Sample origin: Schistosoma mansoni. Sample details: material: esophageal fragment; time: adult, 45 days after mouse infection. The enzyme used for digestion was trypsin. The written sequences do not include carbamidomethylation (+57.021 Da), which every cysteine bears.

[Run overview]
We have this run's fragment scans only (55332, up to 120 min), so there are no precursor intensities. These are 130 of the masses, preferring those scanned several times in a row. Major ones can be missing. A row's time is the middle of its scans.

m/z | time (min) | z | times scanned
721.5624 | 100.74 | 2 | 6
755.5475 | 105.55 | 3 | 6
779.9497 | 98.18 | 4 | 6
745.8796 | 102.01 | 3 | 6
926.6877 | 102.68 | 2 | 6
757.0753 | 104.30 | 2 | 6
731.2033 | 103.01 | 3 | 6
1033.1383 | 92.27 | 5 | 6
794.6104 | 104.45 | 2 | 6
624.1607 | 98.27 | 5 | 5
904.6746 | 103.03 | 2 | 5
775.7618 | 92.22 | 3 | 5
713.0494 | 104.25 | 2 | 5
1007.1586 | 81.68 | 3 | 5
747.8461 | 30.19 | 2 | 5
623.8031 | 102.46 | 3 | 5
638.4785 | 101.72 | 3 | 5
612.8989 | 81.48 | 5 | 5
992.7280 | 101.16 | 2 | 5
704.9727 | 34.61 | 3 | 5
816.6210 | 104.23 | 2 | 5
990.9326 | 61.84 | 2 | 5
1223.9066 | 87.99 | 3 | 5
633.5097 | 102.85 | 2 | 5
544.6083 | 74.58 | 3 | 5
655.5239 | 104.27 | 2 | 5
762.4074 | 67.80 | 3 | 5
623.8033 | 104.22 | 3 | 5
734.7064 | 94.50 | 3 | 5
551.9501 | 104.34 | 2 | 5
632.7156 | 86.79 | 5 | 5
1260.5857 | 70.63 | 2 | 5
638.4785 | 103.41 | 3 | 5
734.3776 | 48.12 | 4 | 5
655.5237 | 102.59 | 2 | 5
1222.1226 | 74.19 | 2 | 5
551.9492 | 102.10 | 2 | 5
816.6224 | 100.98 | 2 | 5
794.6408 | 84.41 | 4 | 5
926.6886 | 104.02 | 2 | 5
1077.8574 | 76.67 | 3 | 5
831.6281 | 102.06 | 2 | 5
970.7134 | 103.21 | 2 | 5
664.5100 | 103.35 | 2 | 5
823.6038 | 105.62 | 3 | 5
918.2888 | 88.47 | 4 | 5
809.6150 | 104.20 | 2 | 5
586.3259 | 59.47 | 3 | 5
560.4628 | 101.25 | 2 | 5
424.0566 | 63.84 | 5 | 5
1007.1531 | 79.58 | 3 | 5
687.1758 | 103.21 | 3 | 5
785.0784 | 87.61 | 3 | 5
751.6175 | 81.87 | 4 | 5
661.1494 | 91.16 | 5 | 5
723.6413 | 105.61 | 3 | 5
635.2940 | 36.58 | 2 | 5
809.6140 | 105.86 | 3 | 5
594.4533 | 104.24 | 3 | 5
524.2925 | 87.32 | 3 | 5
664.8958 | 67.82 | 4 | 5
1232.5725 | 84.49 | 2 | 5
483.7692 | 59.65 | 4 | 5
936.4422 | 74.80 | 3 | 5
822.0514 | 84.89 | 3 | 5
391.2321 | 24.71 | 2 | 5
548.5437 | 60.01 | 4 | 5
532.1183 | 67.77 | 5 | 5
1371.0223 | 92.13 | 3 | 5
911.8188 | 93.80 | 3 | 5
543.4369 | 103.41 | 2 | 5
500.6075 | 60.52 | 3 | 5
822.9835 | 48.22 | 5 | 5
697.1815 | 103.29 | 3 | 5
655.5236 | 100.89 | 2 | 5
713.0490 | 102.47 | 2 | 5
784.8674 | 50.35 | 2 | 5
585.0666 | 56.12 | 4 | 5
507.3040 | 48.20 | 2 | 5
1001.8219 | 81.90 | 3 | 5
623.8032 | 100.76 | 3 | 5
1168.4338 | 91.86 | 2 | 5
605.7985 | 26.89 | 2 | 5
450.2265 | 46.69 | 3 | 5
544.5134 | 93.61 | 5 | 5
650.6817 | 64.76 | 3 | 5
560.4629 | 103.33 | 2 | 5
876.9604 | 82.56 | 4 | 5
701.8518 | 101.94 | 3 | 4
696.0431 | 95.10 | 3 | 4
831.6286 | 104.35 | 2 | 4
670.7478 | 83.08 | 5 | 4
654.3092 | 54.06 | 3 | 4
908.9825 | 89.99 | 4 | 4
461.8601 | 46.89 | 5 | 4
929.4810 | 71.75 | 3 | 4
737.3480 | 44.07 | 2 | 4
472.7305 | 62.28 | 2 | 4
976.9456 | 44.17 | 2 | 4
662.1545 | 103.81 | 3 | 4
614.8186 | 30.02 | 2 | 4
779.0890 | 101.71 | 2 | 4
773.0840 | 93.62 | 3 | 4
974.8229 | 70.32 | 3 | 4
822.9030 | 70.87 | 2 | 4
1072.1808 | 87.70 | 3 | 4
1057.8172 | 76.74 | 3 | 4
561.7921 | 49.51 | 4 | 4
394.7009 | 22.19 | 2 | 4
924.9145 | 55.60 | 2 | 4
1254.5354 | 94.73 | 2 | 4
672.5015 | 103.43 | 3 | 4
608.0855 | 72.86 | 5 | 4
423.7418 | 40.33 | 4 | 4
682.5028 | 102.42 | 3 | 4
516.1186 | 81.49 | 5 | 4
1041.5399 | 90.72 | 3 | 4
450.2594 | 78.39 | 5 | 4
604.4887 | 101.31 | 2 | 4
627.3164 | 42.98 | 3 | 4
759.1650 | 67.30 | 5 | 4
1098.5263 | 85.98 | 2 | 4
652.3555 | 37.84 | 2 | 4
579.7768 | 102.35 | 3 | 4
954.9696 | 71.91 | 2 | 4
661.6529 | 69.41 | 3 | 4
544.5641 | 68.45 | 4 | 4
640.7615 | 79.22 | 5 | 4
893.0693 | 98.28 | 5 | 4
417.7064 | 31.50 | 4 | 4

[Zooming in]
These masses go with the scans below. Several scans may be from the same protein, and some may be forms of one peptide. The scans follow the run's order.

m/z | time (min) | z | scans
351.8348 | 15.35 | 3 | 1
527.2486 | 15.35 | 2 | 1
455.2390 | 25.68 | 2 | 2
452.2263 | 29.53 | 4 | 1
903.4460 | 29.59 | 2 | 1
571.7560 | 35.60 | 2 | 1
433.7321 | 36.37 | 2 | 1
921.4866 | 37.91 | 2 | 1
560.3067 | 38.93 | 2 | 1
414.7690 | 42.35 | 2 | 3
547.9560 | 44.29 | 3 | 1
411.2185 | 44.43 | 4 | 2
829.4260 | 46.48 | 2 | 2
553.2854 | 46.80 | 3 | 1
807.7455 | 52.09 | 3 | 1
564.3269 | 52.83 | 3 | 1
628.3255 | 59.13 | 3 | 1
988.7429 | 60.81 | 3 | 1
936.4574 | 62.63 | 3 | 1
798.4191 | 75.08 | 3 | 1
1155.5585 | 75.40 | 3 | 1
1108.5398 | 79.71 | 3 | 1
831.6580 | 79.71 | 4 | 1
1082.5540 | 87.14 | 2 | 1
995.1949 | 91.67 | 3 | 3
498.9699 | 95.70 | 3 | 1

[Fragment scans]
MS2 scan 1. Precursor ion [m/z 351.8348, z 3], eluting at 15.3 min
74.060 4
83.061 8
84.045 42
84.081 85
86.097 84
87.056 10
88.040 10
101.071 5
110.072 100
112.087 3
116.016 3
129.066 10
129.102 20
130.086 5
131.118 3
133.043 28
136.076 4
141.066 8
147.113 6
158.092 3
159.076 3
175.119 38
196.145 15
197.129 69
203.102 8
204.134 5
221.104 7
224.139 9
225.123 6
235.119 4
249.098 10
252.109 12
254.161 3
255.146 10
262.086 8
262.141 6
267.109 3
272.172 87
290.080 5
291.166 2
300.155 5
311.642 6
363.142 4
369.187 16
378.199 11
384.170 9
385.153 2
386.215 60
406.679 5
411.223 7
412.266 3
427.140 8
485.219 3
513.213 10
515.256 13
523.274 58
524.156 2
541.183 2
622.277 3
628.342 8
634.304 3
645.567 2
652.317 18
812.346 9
Peak assignments:
84.045,imm E-H2O
86.097,imm L/I
87.056,imm N
101.071,a(1)
110.072,imm H
112.087,imm R-NH3
133.043,imm C(cam)
158.092,y(1)-NH3
175.119,y(1)
224.139,b(2)-H2O
225.123,b(2)-NH3
249.098,EH-H2O internal
252.109,HN internal
254.161,y(2)-H2O
255.146,y(2)-NH3
262.086,CE-CO internal
262.141,y(4)++
267.109,EH internal
272.172,y(2)
290.080,CE internal
369.187,y(3)-NH3
384.170,b(3)-H2O
385.153,b(3)-NH3
386.215,y(3)
406.679,y(6)++
427.140,CEH internal
513.213,b(4)-H2O
523.274,y(4)
541.183,CEHN internal
634.304,y(5)-H2O
652.317,y(5)
812.346,y(6)
Peptide matches: {"QLCEHNPR": "99%"}
Source protein: T-complex protein 1 subunit epsilon (G4VF75)
Further peaks fit a co-eluting peptide: KGEIIHSSGK/3 at m/z 352.53, with y(1) 147.113, y(2) 204.134, y(3) 291.166, y(4) 378.199, y(5) 515.256, y(6) 628.342

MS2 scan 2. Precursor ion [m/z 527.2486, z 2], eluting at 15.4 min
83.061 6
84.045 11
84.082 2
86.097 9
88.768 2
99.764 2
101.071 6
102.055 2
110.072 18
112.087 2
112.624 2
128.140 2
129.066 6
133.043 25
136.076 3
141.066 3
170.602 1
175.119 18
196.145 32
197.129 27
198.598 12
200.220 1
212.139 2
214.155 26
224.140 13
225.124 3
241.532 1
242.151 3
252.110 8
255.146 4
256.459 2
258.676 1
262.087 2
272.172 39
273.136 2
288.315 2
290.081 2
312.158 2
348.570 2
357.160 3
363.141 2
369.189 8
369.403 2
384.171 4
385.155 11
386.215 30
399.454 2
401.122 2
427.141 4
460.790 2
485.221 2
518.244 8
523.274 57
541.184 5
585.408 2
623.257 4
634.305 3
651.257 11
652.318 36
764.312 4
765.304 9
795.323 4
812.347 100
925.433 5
Same neutral mass as scan 1, in a different charge state and at about the same time. The peaks in common include scan 1's y(1), y(2), y(3), y(4), y(5) and y(6).
Peak assignments:
84.045,imm E-H2O
86.097,imm L/I
101.071,a(1)
102.055,imm E
110.072,imm H
112.087,imm R-NH3
133.043,imm C(cam)
175.119,y(1)
214.155,a(2)
224.140,b(2)-H2O
225.124,b(2)-NH3
242.151,b(2)
252.110,HN internal
255.146,y(2)-NH3
262.087,CE-CO internal
272.172,y(2)
290.081,CE internal
369.189,y(3)-NH3
384.171,b(3)-H2O
385.155,b(3)-NH3
386.215,y(3)
427.141,CEH internal
518.244,parent-H2O++
523.274,y(4)
541.184,CEHN internal
634.305,y(5)-H2O
651.257,b(5)-NH3
652.318,y(5)
764.312,b(6)-H2O
765.304,b(6)-NH3
795.323,y(6)-NH3
812.347,y(6)
925.433,y(7)
Peptide matches: {"QLCEHNPR": "99%"}
Source protein: T-complex protein 1 subunit epsilon (G4VF75)

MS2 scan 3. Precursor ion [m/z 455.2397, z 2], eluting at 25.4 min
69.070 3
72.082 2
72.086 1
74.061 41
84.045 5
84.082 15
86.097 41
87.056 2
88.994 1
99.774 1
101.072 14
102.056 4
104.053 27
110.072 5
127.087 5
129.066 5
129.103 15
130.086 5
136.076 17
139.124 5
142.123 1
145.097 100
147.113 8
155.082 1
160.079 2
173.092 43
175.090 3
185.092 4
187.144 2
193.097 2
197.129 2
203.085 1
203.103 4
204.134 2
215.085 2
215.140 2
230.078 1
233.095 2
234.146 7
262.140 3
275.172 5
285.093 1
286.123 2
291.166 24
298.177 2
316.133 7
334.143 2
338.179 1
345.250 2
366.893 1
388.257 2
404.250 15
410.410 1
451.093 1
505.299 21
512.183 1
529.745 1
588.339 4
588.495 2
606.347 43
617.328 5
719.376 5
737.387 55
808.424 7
Peak assignments:
74.061,a(1)
84.082,imm K-NH3
86.097,imm L/I
104.053,imm M
129.103,y(1)-H2O
130.086,y(1)-NH3
145.097,a(2)
147.113,y(1)
155.082,b(2)-H2O
173.092,b(2)
175.090,AM-CO internal
185.092,TT-H2O internal
187.144,TL-CO internal
197.129,TL-H2O internal
203.085,AM internal
203.103,TT internal
215.085,MT-H2O internal
215.140,TL internal
233.095,MT internal
234.146,y(2)
286.123,b(3)-H2O
291.166,y(3)
316.133,MTT-H2O internal
334.143,MTT internal
404.250,y(4)
505.299,y(5)
588.339,y(6)-H2O
606.347,y(6)
719.376,y(7)-H2O
737.387,y(7)
808.424,y(8)
Peptide matches: {"TAMTTLGSK": "99%"}
Source protein: T-complex protein 1 subunit epsilon (G4VF75)

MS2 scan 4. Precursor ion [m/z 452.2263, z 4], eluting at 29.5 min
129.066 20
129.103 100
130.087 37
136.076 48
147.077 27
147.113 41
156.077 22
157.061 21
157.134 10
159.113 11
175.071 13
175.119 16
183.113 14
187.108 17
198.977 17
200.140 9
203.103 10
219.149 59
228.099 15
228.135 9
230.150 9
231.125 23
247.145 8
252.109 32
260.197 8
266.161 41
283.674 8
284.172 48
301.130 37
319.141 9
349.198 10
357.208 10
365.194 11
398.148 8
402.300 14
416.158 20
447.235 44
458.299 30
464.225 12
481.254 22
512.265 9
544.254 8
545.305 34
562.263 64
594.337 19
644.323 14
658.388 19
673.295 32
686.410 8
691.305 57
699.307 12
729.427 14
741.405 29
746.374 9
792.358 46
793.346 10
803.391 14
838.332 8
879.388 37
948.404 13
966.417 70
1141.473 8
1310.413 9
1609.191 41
Peak assignments:
129.103,y(1)-H2O
130.087,y(1)-NH3
136.076,imm Y
147.077,SS-CO internal
147.113,y(1)
157.061,SS-H2O internal
159.113,VS-CO internal
175.071,SS internal
187.108,VS internal
200.140,NL-CO internal
219.149,FV-CO internal
228.135,NL internal
230.150,b(2)
247.145,FV internal
252.109,HN internal
266.161,y(2)-H2O
284.172,y(2)
301.130,YH internal
349.198,b(3)-H2O
365.194,HNL internal
416.158,DYH internal
447.235,y(3)
464.225,b(4)-NH3
481.254,b(4)
512.265,HNLF internal
544.254,y(4)-H2O
562.263,y(4)
594.337,b(5)
673.295,y(5)-H2O
691.305,y(5)
741.405,b(6)
792.358,y(6)
879.388,y(7)
948.404,y(8)-H2O
966.417,y(8)
Peptide matches: {"TKHNLFVSSTEDYHK": "99%"}
Source protein: T-complex protein 1 subunit epsilon (G4VF75)

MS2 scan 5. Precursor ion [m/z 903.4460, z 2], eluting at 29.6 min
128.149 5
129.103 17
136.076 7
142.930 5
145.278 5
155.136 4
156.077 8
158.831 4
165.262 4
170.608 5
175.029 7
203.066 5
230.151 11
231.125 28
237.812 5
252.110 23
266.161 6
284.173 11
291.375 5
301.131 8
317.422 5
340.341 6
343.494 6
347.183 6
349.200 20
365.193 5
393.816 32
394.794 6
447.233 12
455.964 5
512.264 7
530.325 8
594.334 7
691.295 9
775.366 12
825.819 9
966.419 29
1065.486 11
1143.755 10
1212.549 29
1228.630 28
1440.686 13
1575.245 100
The same neutral mass as scan 4, at another charge and at about the same time. Shared peaks include that scan's b(2), b(5), y(2), y(3), y(5) and y(8).
Peak assignments:
129.103,y(1)-H2O
136.076,imm Y
230.151,b(2)
266.161,y(2)-H2O
284.173,y(2)
349.200,b(3)-H2O
365.193,HNL internal
447.233,y(3)
512.264,HNLF internal
594.334,b(5)
691.295,y(5)
966.419,y(8)
1065.486,y(9)
1212.549,y(10)
Peptide matches: {"TKHNLFVSSTEDYHK": "99%"}
Source protein: T-complex protein 1 subunit epsilon (G4VF75)

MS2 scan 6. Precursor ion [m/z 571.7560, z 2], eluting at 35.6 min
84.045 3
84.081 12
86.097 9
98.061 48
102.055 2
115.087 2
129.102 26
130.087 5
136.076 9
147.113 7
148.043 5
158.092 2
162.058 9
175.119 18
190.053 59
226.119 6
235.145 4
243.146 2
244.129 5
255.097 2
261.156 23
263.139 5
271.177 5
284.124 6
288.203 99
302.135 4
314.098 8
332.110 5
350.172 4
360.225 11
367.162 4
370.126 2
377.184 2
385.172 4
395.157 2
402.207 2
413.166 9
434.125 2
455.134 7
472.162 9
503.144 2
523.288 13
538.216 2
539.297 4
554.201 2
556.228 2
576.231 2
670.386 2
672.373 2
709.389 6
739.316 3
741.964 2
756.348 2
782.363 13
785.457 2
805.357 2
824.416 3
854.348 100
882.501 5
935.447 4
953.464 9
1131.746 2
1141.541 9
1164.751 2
Peak assignments:
84.045,imm E-H2O
84.081,imm K-NH3
102.055,imm E
129.102,y(1)-H2O
130.087,y(1)-NH3
136.076,imm Y
147.113,y(1)
162.058,a(1)
190.053,b(1)
243.146,y(2)-H2O
244.129,y(2)-NH3
255.097,b(2)-CH4SO
261.156,y(2)
284.124,DSV-H2O internal
302.135,DSV internal
314.098,EDS-H2O internal
332.110,EDS internal
350.172,SVY internal
360.225,y(3)
370.126,b(3)-CH4SO
377.184,YVN internal
434.125,b(3)
503.144,b(4)-H2O
523.288,y(4)
556.228,b(5)-CH4SO
709.389,y(6)
824.416,y(7)
935.447,y(8)-H2O
953.464,y(8)
Peptide matches: {"[Acetyl]-M[Oxidation]EDSVYVNK": "99%"}
Source protein: ATP synthase F(0) complex subunit e, mitochondrial (G4VJN6)

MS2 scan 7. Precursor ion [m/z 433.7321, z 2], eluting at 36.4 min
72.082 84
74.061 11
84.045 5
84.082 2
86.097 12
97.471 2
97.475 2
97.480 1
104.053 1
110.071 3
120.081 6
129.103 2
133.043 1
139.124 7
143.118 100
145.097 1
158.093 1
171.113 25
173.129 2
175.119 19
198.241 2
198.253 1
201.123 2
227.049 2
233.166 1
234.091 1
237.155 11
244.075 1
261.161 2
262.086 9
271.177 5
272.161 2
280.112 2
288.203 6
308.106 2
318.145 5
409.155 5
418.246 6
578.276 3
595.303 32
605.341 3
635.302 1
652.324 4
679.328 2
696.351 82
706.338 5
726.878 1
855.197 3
Peak assignments:
72.082,imm V
74.061,imm T
86.097,imm L/I
120.081,imm F
133.043,imm C(cam)
143.118,a(2)
158.093,y(1)-NH3
171.113,b(2)
173.129,VT-CO internal
175.119,y(1)
201.123,VT internal
233.166,FI-CO internal
234.091,TC-CO internal
244.075,TC-H2O internal
261.161,FI internal
262.086,TC internal
271.177,y(2)-NH3
272.161,b(3)
280.112,CF-CO internal
288.203,y(2)
308.106,CF internal
409.155,TCF internal
418.246,y(3)-NH3
578.276,y(4)-NH3
595.303,y(4)
679.328,y(5)-NH3
696.351,y(5)
Peptide matches: {"AVTCFIR": "95%"}
Source protein: T-complex protein 1 subunit epsilon (G4VF75)

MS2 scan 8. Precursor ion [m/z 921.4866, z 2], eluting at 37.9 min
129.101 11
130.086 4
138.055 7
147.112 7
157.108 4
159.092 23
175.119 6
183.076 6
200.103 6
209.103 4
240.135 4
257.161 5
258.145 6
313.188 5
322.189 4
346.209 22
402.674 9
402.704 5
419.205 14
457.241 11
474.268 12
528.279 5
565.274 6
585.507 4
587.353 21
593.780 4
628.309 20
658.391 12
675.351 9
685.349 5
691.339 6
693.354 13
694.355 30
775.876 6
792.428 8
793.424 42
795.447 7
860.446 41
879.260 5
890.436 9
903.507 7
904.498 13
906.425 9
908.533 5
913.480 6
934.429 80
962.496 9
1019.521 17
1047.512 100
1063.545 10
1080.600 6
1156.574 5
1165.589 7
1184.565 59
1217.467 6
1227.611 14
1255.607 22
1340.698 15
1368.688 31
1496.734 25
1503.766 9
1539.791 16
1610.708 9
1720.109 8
Peak assignments:
129.101,y(1)-H2O
130.086,y(1)-NH3
147.112,y(1)
200.103,QA internal
209.103,HA internal
257.161,y(2)-H2O
258.145,y(2)-NH3
313.188,ALQ internal
322.189,LHA internal
346.209,y(3)
457.241,y(4)-NH3
474.268,y(4)
528.279,b(4)
587.353,y(5)
628.309,b(10)++
658.391,y(6)
691.339,b(5)
775.876,b(13)-NH3++
795.447,y(7)
908.533,y(8)
934.429,b(7)
1019.521,a(8)
1047.512,b(8)
1156.574,a(9)
1184.565,b(9)
1227.611,a(10)
1255.607,b(10)
1340.698,a(11)
1368.688,b(11)
Peptide matches: {"RLEEYNELHALQAQK": "90%"}
Source protein: ATP synthase F(0) complex subunit e, mitochondrial (G4VJN6)

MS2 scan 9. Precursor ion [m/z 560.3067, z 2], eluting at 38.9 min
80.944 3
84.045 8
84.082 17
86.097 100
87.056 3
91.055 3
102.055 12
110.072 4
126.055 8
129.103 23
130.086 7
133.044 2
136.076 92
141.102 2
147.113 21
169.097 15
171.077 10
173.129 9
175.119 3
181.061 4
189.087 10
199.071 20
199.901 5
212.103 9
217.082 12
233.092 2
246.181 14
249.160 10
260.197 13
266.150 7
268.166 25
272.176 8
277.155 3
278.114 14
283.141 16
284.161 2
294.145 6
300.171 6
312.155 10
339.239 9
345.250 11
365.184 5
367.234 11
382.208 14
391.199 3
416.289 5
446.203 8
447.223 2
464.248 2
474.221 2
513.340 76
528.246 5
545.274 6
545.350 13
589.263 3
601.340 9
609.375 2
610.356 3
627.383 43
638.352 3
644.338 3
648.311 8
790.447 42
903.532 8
Peak assignments:
84.045,imm E-H2O
84.082,imm K-NH3
86.097,imm L/I
87.056,imm N
102.055,a(1)
129.103,y(1)-H2O
130.086,y(1)-NH3
136.076,imm Y
141.102,PA-CO internal
147.113,y(1)
169.097,PA internal
189.087,a(2)
199.071,b(2)-H2O
212.103,NP internal
217.082,b(2)
246.181,y(2)
249.160,LY-CO internal
268.166,PAV internal
277.155,LY internal
278.114,YN internal
283.141,NPA internal
312.155,b(3)-H2O
345.250,y(3)
367.234,PAVV internal
382.208,NPAV internal
391.199,LYN internal
416.289,y(4)
446.203,YNPA internal
513.340,y(5)
589.263,b(5)-H2O
610.356,y(6)-NH3
627.383,y(6)
790.447,y(7)
903.532,y(8)
Peptide matches: {"ESLYNPAVVK": "99%"}
Source protein: Complex I-49kD (A0A5K4FC35)

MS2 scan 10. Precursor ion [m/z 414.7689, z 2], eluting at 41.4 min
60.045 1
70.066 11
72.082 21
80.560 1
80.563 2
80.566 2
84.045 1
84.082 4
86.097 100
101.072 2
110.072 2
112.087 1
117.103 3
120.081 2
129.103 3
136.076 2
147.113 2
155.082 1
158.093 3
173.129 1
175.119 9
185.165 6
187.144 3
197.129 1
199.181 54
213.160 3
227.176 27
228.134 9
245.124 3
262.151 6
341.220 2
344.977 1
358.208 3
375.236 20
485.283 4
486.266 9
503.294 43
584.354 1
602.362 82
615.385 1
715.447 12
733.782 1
Peak assignments:
60.045,imm S
72.082,imm V
84.045,imm Q-NH3
86.097,imm L/I
101.072,imm Q
112.087,imm R-NH3
158.093,y(1)-NH3
175.119,y(1)
185.165,LV-CO internal
199.181,a(2)
213.160,LV internal
227.176,b(2)
228.134,VQ internal
245.124,y(2)-NH3
262.151,y(2)
341.220,LVQ internal
358.208,y(3)-NH3
375.236,y(3)
485.283,y(4)-H2O
486.266,y(4)-NH3
503.294,y(4)
584.354,y(5)-H2O
602.362,y(5)
715.447,y(6)
Peptide matches: {"LLVQLSR": "99%"}
Source protein: T-complex protein 1 subunit epsilon (G4VF75)

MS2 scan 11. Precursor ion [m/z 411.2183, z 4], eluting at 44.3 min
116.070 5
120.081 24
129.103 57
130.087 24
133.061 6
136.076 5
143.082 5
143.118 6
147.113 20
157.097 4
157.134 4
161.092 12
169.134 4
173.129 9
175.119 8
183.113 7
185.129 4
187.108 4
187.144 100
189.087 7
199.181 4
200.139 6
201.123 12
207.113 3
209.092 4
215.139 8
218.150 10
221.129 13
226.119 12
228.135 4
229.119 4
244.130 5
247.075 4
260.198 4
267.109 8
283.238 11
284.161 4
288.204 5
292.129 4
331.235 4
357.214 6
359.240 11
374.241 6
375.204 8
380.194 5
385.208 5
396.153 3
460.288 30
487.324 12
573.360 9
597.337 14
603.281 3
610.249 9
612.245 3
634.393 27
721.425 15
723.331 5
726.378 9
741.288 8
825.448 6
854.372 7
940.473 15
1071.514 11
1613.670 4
Peak assignments:
129.103,y(1)-H2O
130.087,y(1)-NH3
147.113,y(1)
187.144,a(2)
200.139,y(2)-H2O
201.123,y(2)-NH3
215.139,b(2)
218.150,y(2)
331.235,y(3)
357.214,LDK internal
380.194,HEI internal
396.153,EHE internal
597.337,y(5)
726.378,y(6)
825.448,y(7)
940.473,y(8)
1071.514,y(9)
Peptide matches: {"TILDKMDVEHEIAK": "99%"}
Source protein: T-complex protein 1 subunit epsilon (G4VF75)

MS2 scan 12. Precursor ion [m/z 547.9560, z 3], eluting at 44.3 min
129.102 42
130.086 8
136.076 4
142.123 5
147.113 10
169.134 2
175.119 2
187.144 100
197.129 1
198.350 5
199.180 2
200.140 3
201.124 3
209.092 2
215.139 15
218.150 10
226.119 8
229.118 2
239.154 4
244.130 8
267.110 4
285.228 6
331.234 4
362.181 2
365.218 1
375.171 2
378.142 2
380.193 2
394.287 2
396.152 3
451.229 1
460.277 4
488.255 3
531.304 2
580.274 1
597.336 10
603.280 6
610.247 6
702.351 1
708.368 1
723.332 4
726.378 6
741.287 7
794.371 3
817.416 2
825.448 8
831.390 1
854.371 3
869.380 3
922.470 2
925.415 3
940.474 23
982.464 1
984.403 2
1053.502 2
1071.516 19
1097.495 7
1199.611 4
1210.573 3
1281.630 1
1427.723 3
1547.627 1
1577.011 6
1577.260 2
Same neutral mass as scan 11, at another charge and at about the same time. Recurring here: scan 11's y(1), y(2), y(3), y(5), y(6), y(7), y(8) and y(9).
Peak assignments:
129.102,y(1)-H2O
130.086,y(1)-NH3
147.113,y(1)
187.144,a(2)
197.129,b(2)-H2O
200.140,y(2)-H2O
201.124,y(2)-NH3
215.139,b(2)
218.150,y(2)
229.118,LD internal
244.130,DK internal
267.110,EH internal
331.234,y(3)
362.181,HEI-H2O internal
375.171,DKM internal
378.142,EHE-H2O internal
380.193,HEI internal
396.152,EHE internal
451.229,HEIA internal
460.277,y(4)
488.255,LDKM internal
597.336,y(5)
708.368,y(6)-H2O
726.378,y(6)
817.416,b(7)
825.448,y(7)
922.470,y(8)-H2O
940.474,y(8)
1053.502,y(9)-H2O
1071.516,y(9)
1199.611,y(10)
1427.723,y(12)
Peptide matches: {"TILDKMDVEHEIAK": "99%"}
Source protein: T-complex protein 1 subunit epsilon (G4VF75)

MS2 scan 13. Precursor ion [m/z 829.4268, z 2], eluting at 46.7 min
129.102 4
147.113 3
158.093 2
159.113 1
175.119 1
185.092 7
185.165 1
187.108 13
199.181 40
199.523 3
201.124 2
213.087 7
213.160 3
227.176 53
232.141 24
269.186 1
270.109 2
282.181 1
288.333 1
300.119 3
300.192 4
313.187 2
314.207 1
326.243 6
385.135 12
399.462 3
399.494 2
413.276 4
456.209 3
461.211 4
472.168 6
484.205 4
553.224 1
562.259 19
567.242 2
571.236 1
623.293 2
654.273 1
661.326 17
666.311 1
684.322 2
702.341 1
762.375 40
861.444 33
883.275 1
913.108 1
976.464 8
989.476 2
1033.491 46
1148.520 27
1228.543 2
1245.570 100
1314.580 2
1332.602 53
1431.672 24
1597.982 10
Peak assignments:
158.093,y(1)-NH3
159.113,VS-CO internal
175.119,y(1)
185.092,SP internal
185.165,LV-CO internal
187.108,VS internal
199.181,a(2)
201.124,VT internal
213.087,PD internal
213.160,LV internal
227.176,b(2)
232.141,y(2)
270.109,PDG internal
282.181,LVS-H2O internal
300.119,SPD internal
300.192,LVS internal
326.243,b(3)
385.135,PDGD internal
413.276,b(4)
461.211,y(4)
484.205,PDGDV internal
562.259,y(5)
623.293,y(12)++
661.326,y(6)
762.375,y(7)
861.444,y(8)
976.464,y(9)
1033.491,y(10)
1148.520,y(11)
1228.543,y(12)-NH3
1245.570,y(12)
1332.602,y(13)
1431.672,y(14)
Peptide matches: {"LLVSPDGDVTVTNDGR": "99%"}
Source protein: T-complex protein 1 subunit epsilon (G4VF75)

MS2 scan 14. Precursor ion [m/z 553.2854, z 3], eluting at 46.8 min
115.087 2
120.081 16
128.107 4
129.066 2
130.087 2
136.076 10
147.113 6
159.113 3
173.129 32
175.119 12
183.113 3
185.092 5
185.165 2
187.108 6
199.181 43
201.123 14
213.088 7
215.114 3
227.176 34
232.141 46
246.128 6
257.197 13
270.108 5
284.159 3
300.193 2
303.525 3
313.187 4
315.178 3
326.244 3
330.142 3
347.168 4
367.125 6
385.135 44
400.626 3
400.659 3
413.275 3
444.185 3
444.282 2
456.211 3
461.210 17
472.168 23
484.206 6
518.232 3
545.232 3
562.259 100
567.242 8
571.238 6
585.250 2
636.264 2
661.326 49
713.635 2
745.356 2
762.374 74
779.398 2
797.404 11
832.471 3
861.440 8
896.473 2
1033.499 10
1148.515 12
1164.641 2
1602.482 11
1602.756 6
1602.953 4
Same neutral mass as scan 13, at another charge and at about the same time. The peaks in common include that scan's y(2), y(4), y(5), y(6), y(7), y(8), y(10) and y(11).
Peak assignments:
159.113,VS-CO internal
173.129,VT-CO internal
175.119,y(1)
183.113,VT-H2O internal
185.092,SP internal
187.108,VS internal
199.181,a(2)
201.123,VT internal
213.088,PD internal
215.114,y(2)-NH3
227.176,b(2)
232.141,y(2)
270.108,PDG internal
284.159,VSP internal
300.193,LVS internal
326.244,b(3)
330.142,y(3)-NH3
347.168,y(3)
385.135,PDGD internal
413.275,b(4)
444.185,y(4)-NH3
461.210,y(4)
484.206,PDGDV internal
545.232,y(5)-NH3
562.259,y(5)
585.250,PDGDVT internal
661.326,y(6)
762.374,y(7)
779.398,b(8)-H2O
797.404,b(8)
861.440,y(8)
896.473,b(9)
1033.499,y(10)
1148.515,y(11)
Peptide matches: {"LLVSPDGDVTVTNDGR": "99%"}
Source protein: T-complex protein 1 subunit epsilon (G4VF75)

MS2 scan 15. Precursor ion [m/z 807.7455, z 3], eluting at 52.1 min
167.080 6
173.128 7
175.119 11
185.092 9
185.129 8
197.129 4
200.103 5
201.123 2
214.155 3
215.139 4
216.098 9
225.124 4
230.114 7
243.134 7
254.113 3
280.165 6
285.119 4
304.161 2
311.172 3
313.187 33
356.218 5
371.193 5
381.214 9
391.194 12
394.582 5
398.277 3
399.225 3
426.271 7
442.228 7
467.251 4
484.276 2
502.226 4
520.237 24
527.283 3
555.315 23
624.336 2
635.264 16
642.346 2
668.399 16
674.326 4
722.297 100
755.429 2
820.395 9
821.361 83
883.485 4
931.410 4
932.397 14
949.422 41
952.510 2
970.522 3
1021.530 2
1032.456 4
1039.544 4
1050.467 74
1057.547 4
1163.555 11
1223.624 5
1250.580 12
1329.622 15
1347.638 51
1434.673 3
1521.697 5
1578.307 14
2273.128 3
Peak assignments: none
Peptide matches: no reliable match

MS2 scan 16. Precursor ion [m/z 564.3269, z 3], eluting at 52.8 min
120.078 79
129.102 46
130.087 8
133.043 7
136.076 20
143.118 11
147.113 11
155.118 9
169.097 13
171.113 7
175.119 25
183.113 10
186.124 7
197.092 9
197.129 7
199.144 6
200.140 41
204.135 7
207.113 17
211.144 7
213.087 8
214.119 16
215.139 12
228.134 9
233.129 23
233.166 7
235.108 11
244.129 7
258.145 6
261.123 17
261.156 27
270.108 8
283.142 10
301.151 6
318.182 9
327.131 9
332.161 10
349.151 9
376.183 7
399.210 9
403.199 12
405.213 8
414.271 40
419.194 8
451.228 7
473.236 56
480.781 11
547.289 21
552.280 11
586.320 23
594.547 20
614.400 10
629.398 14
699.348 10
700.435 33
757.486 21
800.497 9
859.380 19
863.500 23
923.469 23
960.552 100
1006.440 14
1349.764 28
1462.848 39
Peak assignments:
129.102,y(1)-H2O
130.087,y(1)-NH3
136.076,imm Y
147.113,y(1)
186.124,a(2)
197.092,b(2)-NH3
204.135,y(2)
214.119,b(2)
283.142,b(3)-H2O
301.151,b(3)
318.182,FLG internal
332.161,PYA internal
349.151,NSF internal
405.213,SFLG internal
414.271,y(4)
419.194,PYAS internal
480.781,y(9)++
547.289,PYASK internal
629.398,y(6)
700.435,y(7)
863.500,y(8)
960.552,y(9)
Peptide matches: {"VNSFLGIPYASKPIGK": "90%"}
Source protein: Family S9 non-peptidase homologue (S09 family) (A0A3Q0KMM5)

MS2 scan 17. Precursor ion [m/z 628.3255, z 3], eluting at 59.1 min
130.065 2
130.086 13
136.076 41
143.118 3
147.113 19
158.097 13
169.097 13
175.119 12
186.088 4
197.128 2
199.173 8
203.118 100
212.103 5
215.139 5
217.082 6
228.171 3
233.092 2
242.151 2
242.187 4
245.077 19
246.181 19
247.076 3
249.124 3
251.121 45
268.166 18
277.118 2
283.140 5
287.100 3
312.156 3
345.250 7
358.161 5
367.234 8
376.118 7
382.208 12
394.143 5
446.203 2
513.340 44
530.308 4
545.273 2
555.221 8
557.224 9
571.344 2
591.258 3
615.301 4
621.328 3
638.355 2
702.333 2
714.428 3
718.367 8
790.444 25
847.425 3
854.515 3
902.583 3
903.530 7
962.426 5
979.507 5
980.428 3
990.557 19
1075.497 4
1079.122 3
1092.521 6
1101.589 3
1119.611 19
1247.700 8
Compared with scan 9, this peptide measures about 763.36 Da heavier. Shared peaks include scan 9's y(1), y(2), y(3), y(5), y(7) and y(8).
Peak assignments:
130.086,y(1)-NH3
136.076,imm Y
147.113,y(1)
169.097,PA internal
212.103,NP internal
217.082,ES internal
228.171,y(2)-H2O
242.187,LK internal
245.077,DE internal
246.181,y(2)
247.076,MD internal
251.121,a(2)
268.166,PAV internal
283.140,NPA internal
345.250,y(3)
358.161,DEL internal
367.234,PAVV internal
376.118,MDE internal
382.208,NPAV internal
394.143,b(3)
446.203,YNPA internal
513.340,y(5)
790.444,y(7)
903.530,y(8)
962.426,b(8)-H2O
990.557,y(9)
1101.589,y(10)-H2O
1119.611,y(10)
1247.700,y(11)
Peptide matches: {"FMDELKESLYNPAVVK": "99%"}
Source protein: Complex I-49kD (A0A5K4FC35)

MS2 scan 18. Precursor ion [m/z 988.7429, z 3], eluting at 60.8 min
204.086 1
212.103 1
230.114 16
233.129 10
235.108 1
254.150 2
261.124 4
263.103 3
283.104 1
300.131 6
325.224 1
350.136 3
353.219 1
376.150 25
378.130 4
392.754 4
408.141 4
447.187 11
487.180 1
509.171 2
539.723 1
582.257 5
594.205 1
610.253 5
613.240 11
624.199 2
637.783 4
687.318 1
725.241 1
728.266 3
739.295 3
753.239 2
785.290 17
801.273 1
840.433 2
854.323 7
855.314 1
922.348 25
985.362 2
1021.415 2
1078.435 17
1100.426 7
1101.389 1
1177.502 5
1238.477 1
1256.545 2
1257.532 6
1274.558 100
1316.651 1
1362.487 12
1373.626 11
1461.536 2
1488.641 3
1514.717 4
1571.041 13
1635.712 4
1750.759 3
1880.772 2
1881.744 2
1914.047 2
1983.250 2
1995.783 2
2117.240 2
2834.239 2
Peak assignments:
212.103,b(2)-H2O
230.114,b(2)
233.129,PY-CO internal
235.108,AY internal
254.150,PVG internal
261.124,PY internal
263.103,DF internal
350.136,YDA internal
353.219,VPVG internal
376.150,PYD internal
378.130,DFD internal
408.141,YED internal
447.187,PYDA internal
509.171,DMDF internal
539.723,y(9)++
610.253,PYDAY internal
613.240,y(4)
637.783,y(11)++
687.318,y(12)++
728.266,y(5)
739.295,PYDAYE internal
785.290,y(6)
922.348,y(7)
1021.415,y(8)
1078.435,y(9)
1177.502,y(10)
1256.545,y(11)-H2O
1257.532,y(11)-NH3
1274.558,y(11)
1373.626,y(12)
1488.641,y(13)
1635.712,y(14)
1750.759,y(15)
Peptide matches: {"TQPYDAYEDMDFDVPVGVHGDCYDR": "99%"}
Source protein: Complex I-49kD (A0A5K4FC35)

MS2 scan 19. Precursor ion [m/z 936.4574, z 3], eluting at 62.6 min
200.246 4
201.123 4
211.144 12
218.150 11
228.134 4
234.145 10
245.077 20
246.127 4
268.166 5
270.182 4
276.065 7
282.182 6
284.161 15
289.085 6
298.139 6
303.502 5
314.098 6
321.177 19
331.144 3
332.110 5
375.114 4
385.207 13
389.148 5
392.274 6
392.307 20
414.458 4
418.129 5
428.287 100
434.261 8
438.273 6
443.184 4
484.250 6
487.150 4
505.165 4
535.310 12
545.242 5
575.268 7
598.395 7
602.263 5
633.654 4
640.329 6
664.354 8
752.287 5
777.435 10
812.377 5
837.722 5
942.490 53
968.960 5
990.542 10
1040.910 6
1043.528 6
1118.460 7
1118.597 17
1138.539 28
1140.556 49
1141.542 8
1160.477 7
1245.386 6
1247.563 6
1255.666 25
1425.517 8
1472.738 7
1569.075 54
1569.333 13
Peak assignments:
234.145,y(2)
270.182,b(3)
321.177,y(3)
385.207,b(4)
434.261,y(4)
535.310,y(5)
545.242,b(5)
664.354,y(6)
777.435,y(7)
968.960,y(17)++
990.542,y(9)
1118.597,y(10)
1255.666,y(11)
Peptide matches: {"LGVDCLNVGTNDMYHQNVLETLSSK": "90%"}
Source protein: T-complex protein 1 subunit epsilon (G4VF75)

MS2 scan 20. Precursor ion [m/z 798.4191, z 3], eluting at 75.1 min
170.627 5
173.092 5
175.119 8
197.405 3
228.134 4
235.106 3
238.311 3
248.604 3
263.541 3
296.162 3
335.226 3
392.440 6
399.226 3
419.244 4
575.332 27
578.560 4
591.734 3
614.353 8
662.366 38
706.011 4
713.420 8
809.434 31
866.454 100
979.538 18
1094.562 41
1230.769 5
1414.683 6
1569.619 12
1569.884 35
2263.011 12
Peak assignments:
173.092,b(3)++
175.119,y(1)
235.106,FS internal
399.226,LDLG internal
419.244,y(3)
575.332,y(5)
614.353,b(6)
662.366,y(6)
713.420,b(7)
809.434,y(7)
866.454,y(8)
979.538,y(9)
1094.562,y(10)
Peptide matches: {"TKDVGIVSAEDALDLGFSGVMLR": "99%"}
Source protein: Complex I-49kD (A0A5K4FC35)

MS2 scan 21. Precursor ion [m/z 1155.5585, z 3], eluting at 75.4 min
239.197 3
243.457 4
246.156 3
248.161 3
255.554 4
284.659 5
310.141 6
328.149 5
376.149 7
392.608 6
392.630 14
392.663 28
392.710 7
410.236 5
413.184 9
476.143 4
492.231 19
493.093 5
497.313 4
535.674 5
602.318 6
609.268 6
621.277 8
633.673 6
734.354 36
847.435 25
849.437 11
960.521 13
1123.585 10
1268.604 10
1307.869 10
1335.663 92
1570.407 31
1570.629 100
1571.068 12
Peak assignments:
248.161,y(2)
310.141,TPE-H2O internal
328.149,TPE internal
376.149,PDY internal
413.184,PEW internal
492.231,y(4)
602.318,PDYLI internal
621.277,y(5)
734.354,y(6)
847.435,y(7)
960.521,y(8)
1123.585,y(9)
1335.663,y(11)
Peptide matches: {"ISTPEWPLFHSTDGFVSNNPDYLILEDETK": "90%"}
Source protein: Family S9 non-peptidase homologue (S09 family) (A0A3Q0KMM5)

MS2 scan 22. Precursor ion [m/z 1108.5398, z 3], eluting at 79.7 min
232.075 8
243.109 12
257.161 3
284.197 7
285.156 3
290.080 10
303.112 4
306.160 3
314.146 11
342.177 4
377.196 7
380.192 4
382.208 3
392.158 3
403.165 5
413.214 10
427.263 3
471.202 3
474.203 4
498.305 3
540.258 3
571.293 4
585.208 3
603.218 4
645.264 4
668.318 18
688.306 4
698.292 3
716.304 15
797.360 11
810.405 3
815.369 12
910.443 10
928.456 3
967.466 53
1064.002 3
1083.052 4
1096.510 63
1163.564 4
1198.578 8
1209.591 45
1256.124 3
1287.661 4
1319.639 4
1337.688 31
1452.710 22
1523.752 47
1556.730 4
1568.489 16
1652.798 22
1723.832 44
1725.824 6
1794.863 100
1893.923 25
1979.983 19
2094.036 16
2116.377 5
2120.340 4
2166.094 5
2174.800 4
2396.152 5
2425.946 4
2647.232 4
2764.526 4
Peak assignments:
232.075,AC internal
243.109,AGGG internal
284.197,b(3)
290.080,CE internal
303.112,ACA internal
306.160,y(2)
377.196,y(3)
403.165,CEI internal
474.203,ACEI internal
540.258,y(4)
668.318,y(5)
797.360,y(6)
815.369,b(9)
910.443,y(7)
928.456,b(10)
967.466,y(8)
1083.052,y(20)++
1096.510,y(9)
1198.578,y(22)++
1209.591,y(10)
1319.639,y(24)++
1337.688,y(11)
1452.710,y(12)
1523.752,y(13)
1652.798,y(14)
1723.832,y(15)
1794.863,y(16)
1893.923,y(17)
2094.036,y(19)
2396.152,y(22)
Peptide matches: {"VIAGGGACEIACALSVAAEADKIEGLEQYAMR": "99%"}
Source protein: T-complex protein 1 subunit epsilon (G4VF75)

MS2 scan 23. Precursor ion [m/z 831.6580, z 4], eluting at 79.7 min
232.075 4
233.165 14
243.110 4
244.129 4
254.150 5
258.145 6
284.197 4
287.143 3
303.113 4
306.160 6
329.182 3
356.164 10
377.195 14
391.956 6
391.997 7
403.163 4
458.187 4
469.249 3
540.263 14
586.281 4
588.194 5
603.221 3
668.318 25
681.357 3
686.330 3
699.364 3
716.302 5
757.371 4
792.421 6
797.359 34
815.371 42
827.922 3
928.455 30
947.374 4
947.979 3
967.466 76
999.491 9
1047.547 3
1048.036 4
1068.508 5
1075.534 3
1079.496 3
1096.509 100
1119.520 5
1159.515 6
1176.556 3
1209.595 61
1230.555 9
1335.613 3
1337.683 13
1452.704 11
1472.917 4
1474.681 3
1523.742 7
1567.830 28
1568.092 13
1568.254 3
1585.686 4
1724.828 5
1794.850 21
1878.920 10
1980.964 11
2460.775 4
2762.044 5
The same neutral mass as scan 22, in a different charge state and at about the same time. The peaks in common include scan 22's y(6), y(8), y(9), y(10), y(11), y(12), y(13) and y(16).
Peak assignments:
232.075,AC internal
243.110,AGGG internal
244.129,DK internal
258.145,SVA internal
284.197,b(3)
303.113,ACA internal
306.160,y(2)
329.182,SVAA internal
377.195,y(3)
403.163,CEI internal
540.263,y(4)
668.318,y(5)
686.330,b(8)
797.359,y(6)
815.371,b(9)
928.455,b(10)
967.466,y(8)
999.491,b(11)
1075.534,y(31)+++
1079.496,y(9)-NH3
1096.509,y(9)
1159.515,b(12)
1209.595,y(10)
1230.555,b(13)
1337.683,y(11)
1452.704,y(12)
1523.742,y(13)
1794.850,y(16)
1980.964,y(18)
Peptide matches: {"VIAGGGACEIACALSVAAEADKIEGLEQYAMR": "99%"}
Source protein: T-complex protein 1 subunit epsilon (G4VF75)

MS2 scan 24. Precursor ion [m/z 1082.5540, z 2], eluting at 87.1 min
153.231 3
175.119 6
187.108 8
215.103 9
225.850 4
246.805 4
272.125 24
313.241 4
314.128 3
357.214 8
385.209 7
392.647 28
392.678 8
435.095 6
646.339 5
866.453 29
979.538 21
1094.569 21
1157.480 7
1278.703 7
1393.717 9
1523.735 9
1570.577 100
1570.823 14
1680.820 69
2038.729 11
Relative to scan 20, the neutral mass is about 229.14 Da lighter. The peaks in common include scan 20's y(1), y(8), y(9) and y(10). Shifted by that mass: that scan's b(6) to 385.209 (b(4) here).
Peak assignments:
175.119,y(1)
187.108,a(2)
215.103,b(2)
272.125,b(3)
357.214,a(4)
385.209,b(4)
866.453,y(8)
979.538,y(9)
1094.569,y(10)
1393.717,y(13)
1680.820,y(16)
Peptide matches: {"DVGIVSAEDALDLGFSGVMLR": "99%"}
Source protein: Complex I-49kD (A0A5K4FC35)

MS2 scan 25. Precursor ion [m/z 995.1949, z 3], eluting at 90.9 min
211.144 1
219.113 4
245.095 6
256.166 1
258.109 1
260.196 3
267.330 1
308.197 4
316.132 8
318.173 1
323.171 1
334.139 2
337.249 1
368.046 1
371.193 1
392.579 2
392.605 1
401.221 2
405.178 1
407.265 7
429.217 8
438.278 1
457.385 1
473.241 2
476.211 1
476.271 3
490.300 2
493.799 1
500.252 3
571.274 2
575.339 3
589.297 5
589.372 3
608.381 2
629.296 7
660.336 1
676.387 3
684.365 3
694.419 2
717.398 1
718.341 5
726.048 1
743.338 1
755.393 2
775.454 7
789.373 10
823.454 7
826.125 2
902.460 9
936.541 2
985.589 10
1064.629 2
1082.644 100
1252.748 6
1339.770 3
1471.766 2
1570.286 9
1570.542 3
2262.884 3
Peak assignments:
211.144,IP internal
219.113,b(2)
245.095,PM[Oxidation] internal
256.166,ALA internal
258.109,ADA internal
260.196,y(2)
308.197,LPP internal
316.132,PM[Oxidation]A internal
334.139,FAD internal
371.193,ADAL internal
405.178,b(4)
407.265,PPIV internal
429.217,AIPM[Oxidation] internal
476.211,b(5)
476.271,y(4)
500.252,PM[Oxidation]ALA internal
575.339,y(5)
589.297,b(6)
629.296,PM[Oxidation]ALAE internal
676.387,y(6)
718.341,b(7)
775.454,y(7)
789.373,b(8)
902.460,b(9)
985.589,y(9)
1064.629,y(10)-H2O
1082.644,y(10)
1252.748,y(12)
1339.770,y(13)
Peptide matches: {"AFADALEAIPM[Oxidation]ALAENSGLPPIVTVSELK": "98%"}
Source protein: T-complex protein 1 subunit epsilon (G4VF75)

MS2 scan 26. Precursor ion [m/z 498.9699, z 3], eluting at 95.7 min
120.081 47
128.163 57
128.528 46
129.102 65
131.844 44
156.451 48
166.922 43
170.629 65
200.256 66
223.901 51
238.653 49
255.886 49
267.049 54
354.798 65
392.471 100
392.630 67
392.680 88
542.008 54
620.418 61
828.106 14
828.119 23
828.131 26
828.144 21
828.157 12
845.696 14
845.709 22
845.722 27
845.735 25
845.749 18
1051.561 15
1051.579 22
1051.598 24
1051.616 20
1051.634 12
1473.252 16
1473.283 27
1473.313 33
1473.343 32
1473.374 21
Peak assignments: none
Peptide matches: not identified

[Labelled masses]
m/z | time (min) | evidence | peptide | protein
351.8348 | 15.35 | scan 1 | QLCEHNPR | T-complex protein 1 subunit epsilon (G4VF75)
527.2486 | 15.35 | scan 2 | QLCEHNPR | T-complex protein 1 subunit epsilon (G4VF75)
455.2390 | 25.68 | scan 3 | TAMTTLGSK | T-complex protein 1 subunit epsilon (G4VF75)
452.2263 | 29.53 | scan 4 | TKHNLFVSSTEDYHK | T-complex protein 1 subunit epsilon (G4VF75)
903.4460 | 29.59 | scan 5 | TKHNLFVSSTEDYHK | T-complex protein 1 subunit epsilon (G4VF75)
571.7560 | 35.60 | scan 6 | [Acetyl]-M[Oxidation]EDSVYVNK | ATP synthase F(0) complex subunit e, mitochondrial (G4VJN6)
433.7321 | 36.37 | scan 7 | AVTCFIR | T-complex protein 1 subunit epsilon (G4VF75)
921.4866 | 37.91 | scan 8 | RLEEYNELHALQAQK | ATP synthase F(0) complex subunit e, mitochondrial (G4VJN6)
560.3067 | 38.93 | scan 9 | ESLYNPAVVK | Complex I-49kD (A0A5K4FC35)
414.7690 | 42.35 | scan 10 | LLVQLSR | T-complex protein 1 subunit epsilon (G4VF75)
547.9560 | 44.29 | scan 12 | TILDKMDVEHEIAK | T-complex protein 1 subunit epsilon (G4VF75)
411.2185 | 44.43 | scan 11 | TILDKMDVEHEIAK | T-complex protein 1 subunit epsilon (G4VF75)
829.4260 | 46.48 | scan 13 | LLVSPDGDVTVTNDGR | T-complex protein 1 subunit epsilon (G4VF75)
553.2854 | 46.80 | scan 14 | LLVSPDGDVTVTNDGR | T-complex protein 1 subunit epsilon (G4VF75)
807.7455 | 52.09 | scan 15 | unknown | -
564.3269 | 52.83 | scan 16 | VNSFLGIPYASKPIGK | Family S9 non-peptidase homologue (S09 family) (A0A3Q0KMM5)
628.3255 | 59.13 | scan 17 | FMDELKESLYNPAVVK | Complex I-49kD (A0A5K4FC35)
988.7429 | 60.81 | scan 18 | TQPYDAYEDMDFDVPVGVHGDCYDR | Complex I-49kD (A0A5K4FC35)
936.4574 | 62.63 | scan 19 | LGVDCLNVGTNDMYHQNVLETLSSK | T-complex protein 1 subunit epsilon (G4VF75)
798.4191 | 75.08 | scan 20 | TKDVGIVSAEDALDLGFSGVMLR | Complex I-49kD (A0A5K4FC35)
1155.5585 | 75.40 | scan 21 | ISTPEWPLFHSTDGFVSNNPDYLILEDETK | Family S9 non-peptidase homologue (S09 family) (A0A3Q0KMM5)
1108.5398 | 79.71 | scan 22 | VIAGGGACEIACALSVAAEADKIEGLEQYAMR | T-complex protein 1 subunit epsilon (G4VF75)
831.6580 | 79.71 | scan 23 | VIAGGGACEIACALSVAAEADKIEGLEQYAMR | T-complex protein 1 subunit epsilon (G4VF75)
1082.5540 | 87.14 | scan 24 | DVGIVSAEDALDLGFSGVMLR | Complex I-49kD (A0A5K4FC35)
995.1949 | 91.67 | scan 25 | AFADALEAIPM[Oxidation]ALAENSGLPPIVTVSELK | T-complex protein 1 subunit epsilon (G4VF75)
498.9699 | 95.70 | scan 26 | unknown | -

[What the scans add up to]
- Scans 1, 2, 3, 4, 5, 7, 10, 11, 12, 13, 14, 19, 22, 23 and 25: 10 peptides of T-complex protein 1 subunit epsilon (G4VF75). These scans cover residues 65-101, 173-181, 267-281, 387-393, 423-483 and 486-518 of its 545 residues.
- Scans 6 and 8: 2 peptides of ATP synthase F(0) complex subunit e, mitochondrial (G4VJN6). These scans cover residues 1-9 and 60-74 of its 89 residues.
- Scans 9, 17, 18, 20 and 24: 5 peptides of Complex I-49kD (A0A5K4FC35). These scans cover residues 41-56, 269-291 and 302-326 of its 460 residues.
- Scans 16 and 21: 2 peptides of Family S9 non-peptidase homologue (S09 family) (A0A3Q0KMM5). These scans cover residues 57-72 and 608-637 of its 694 residues.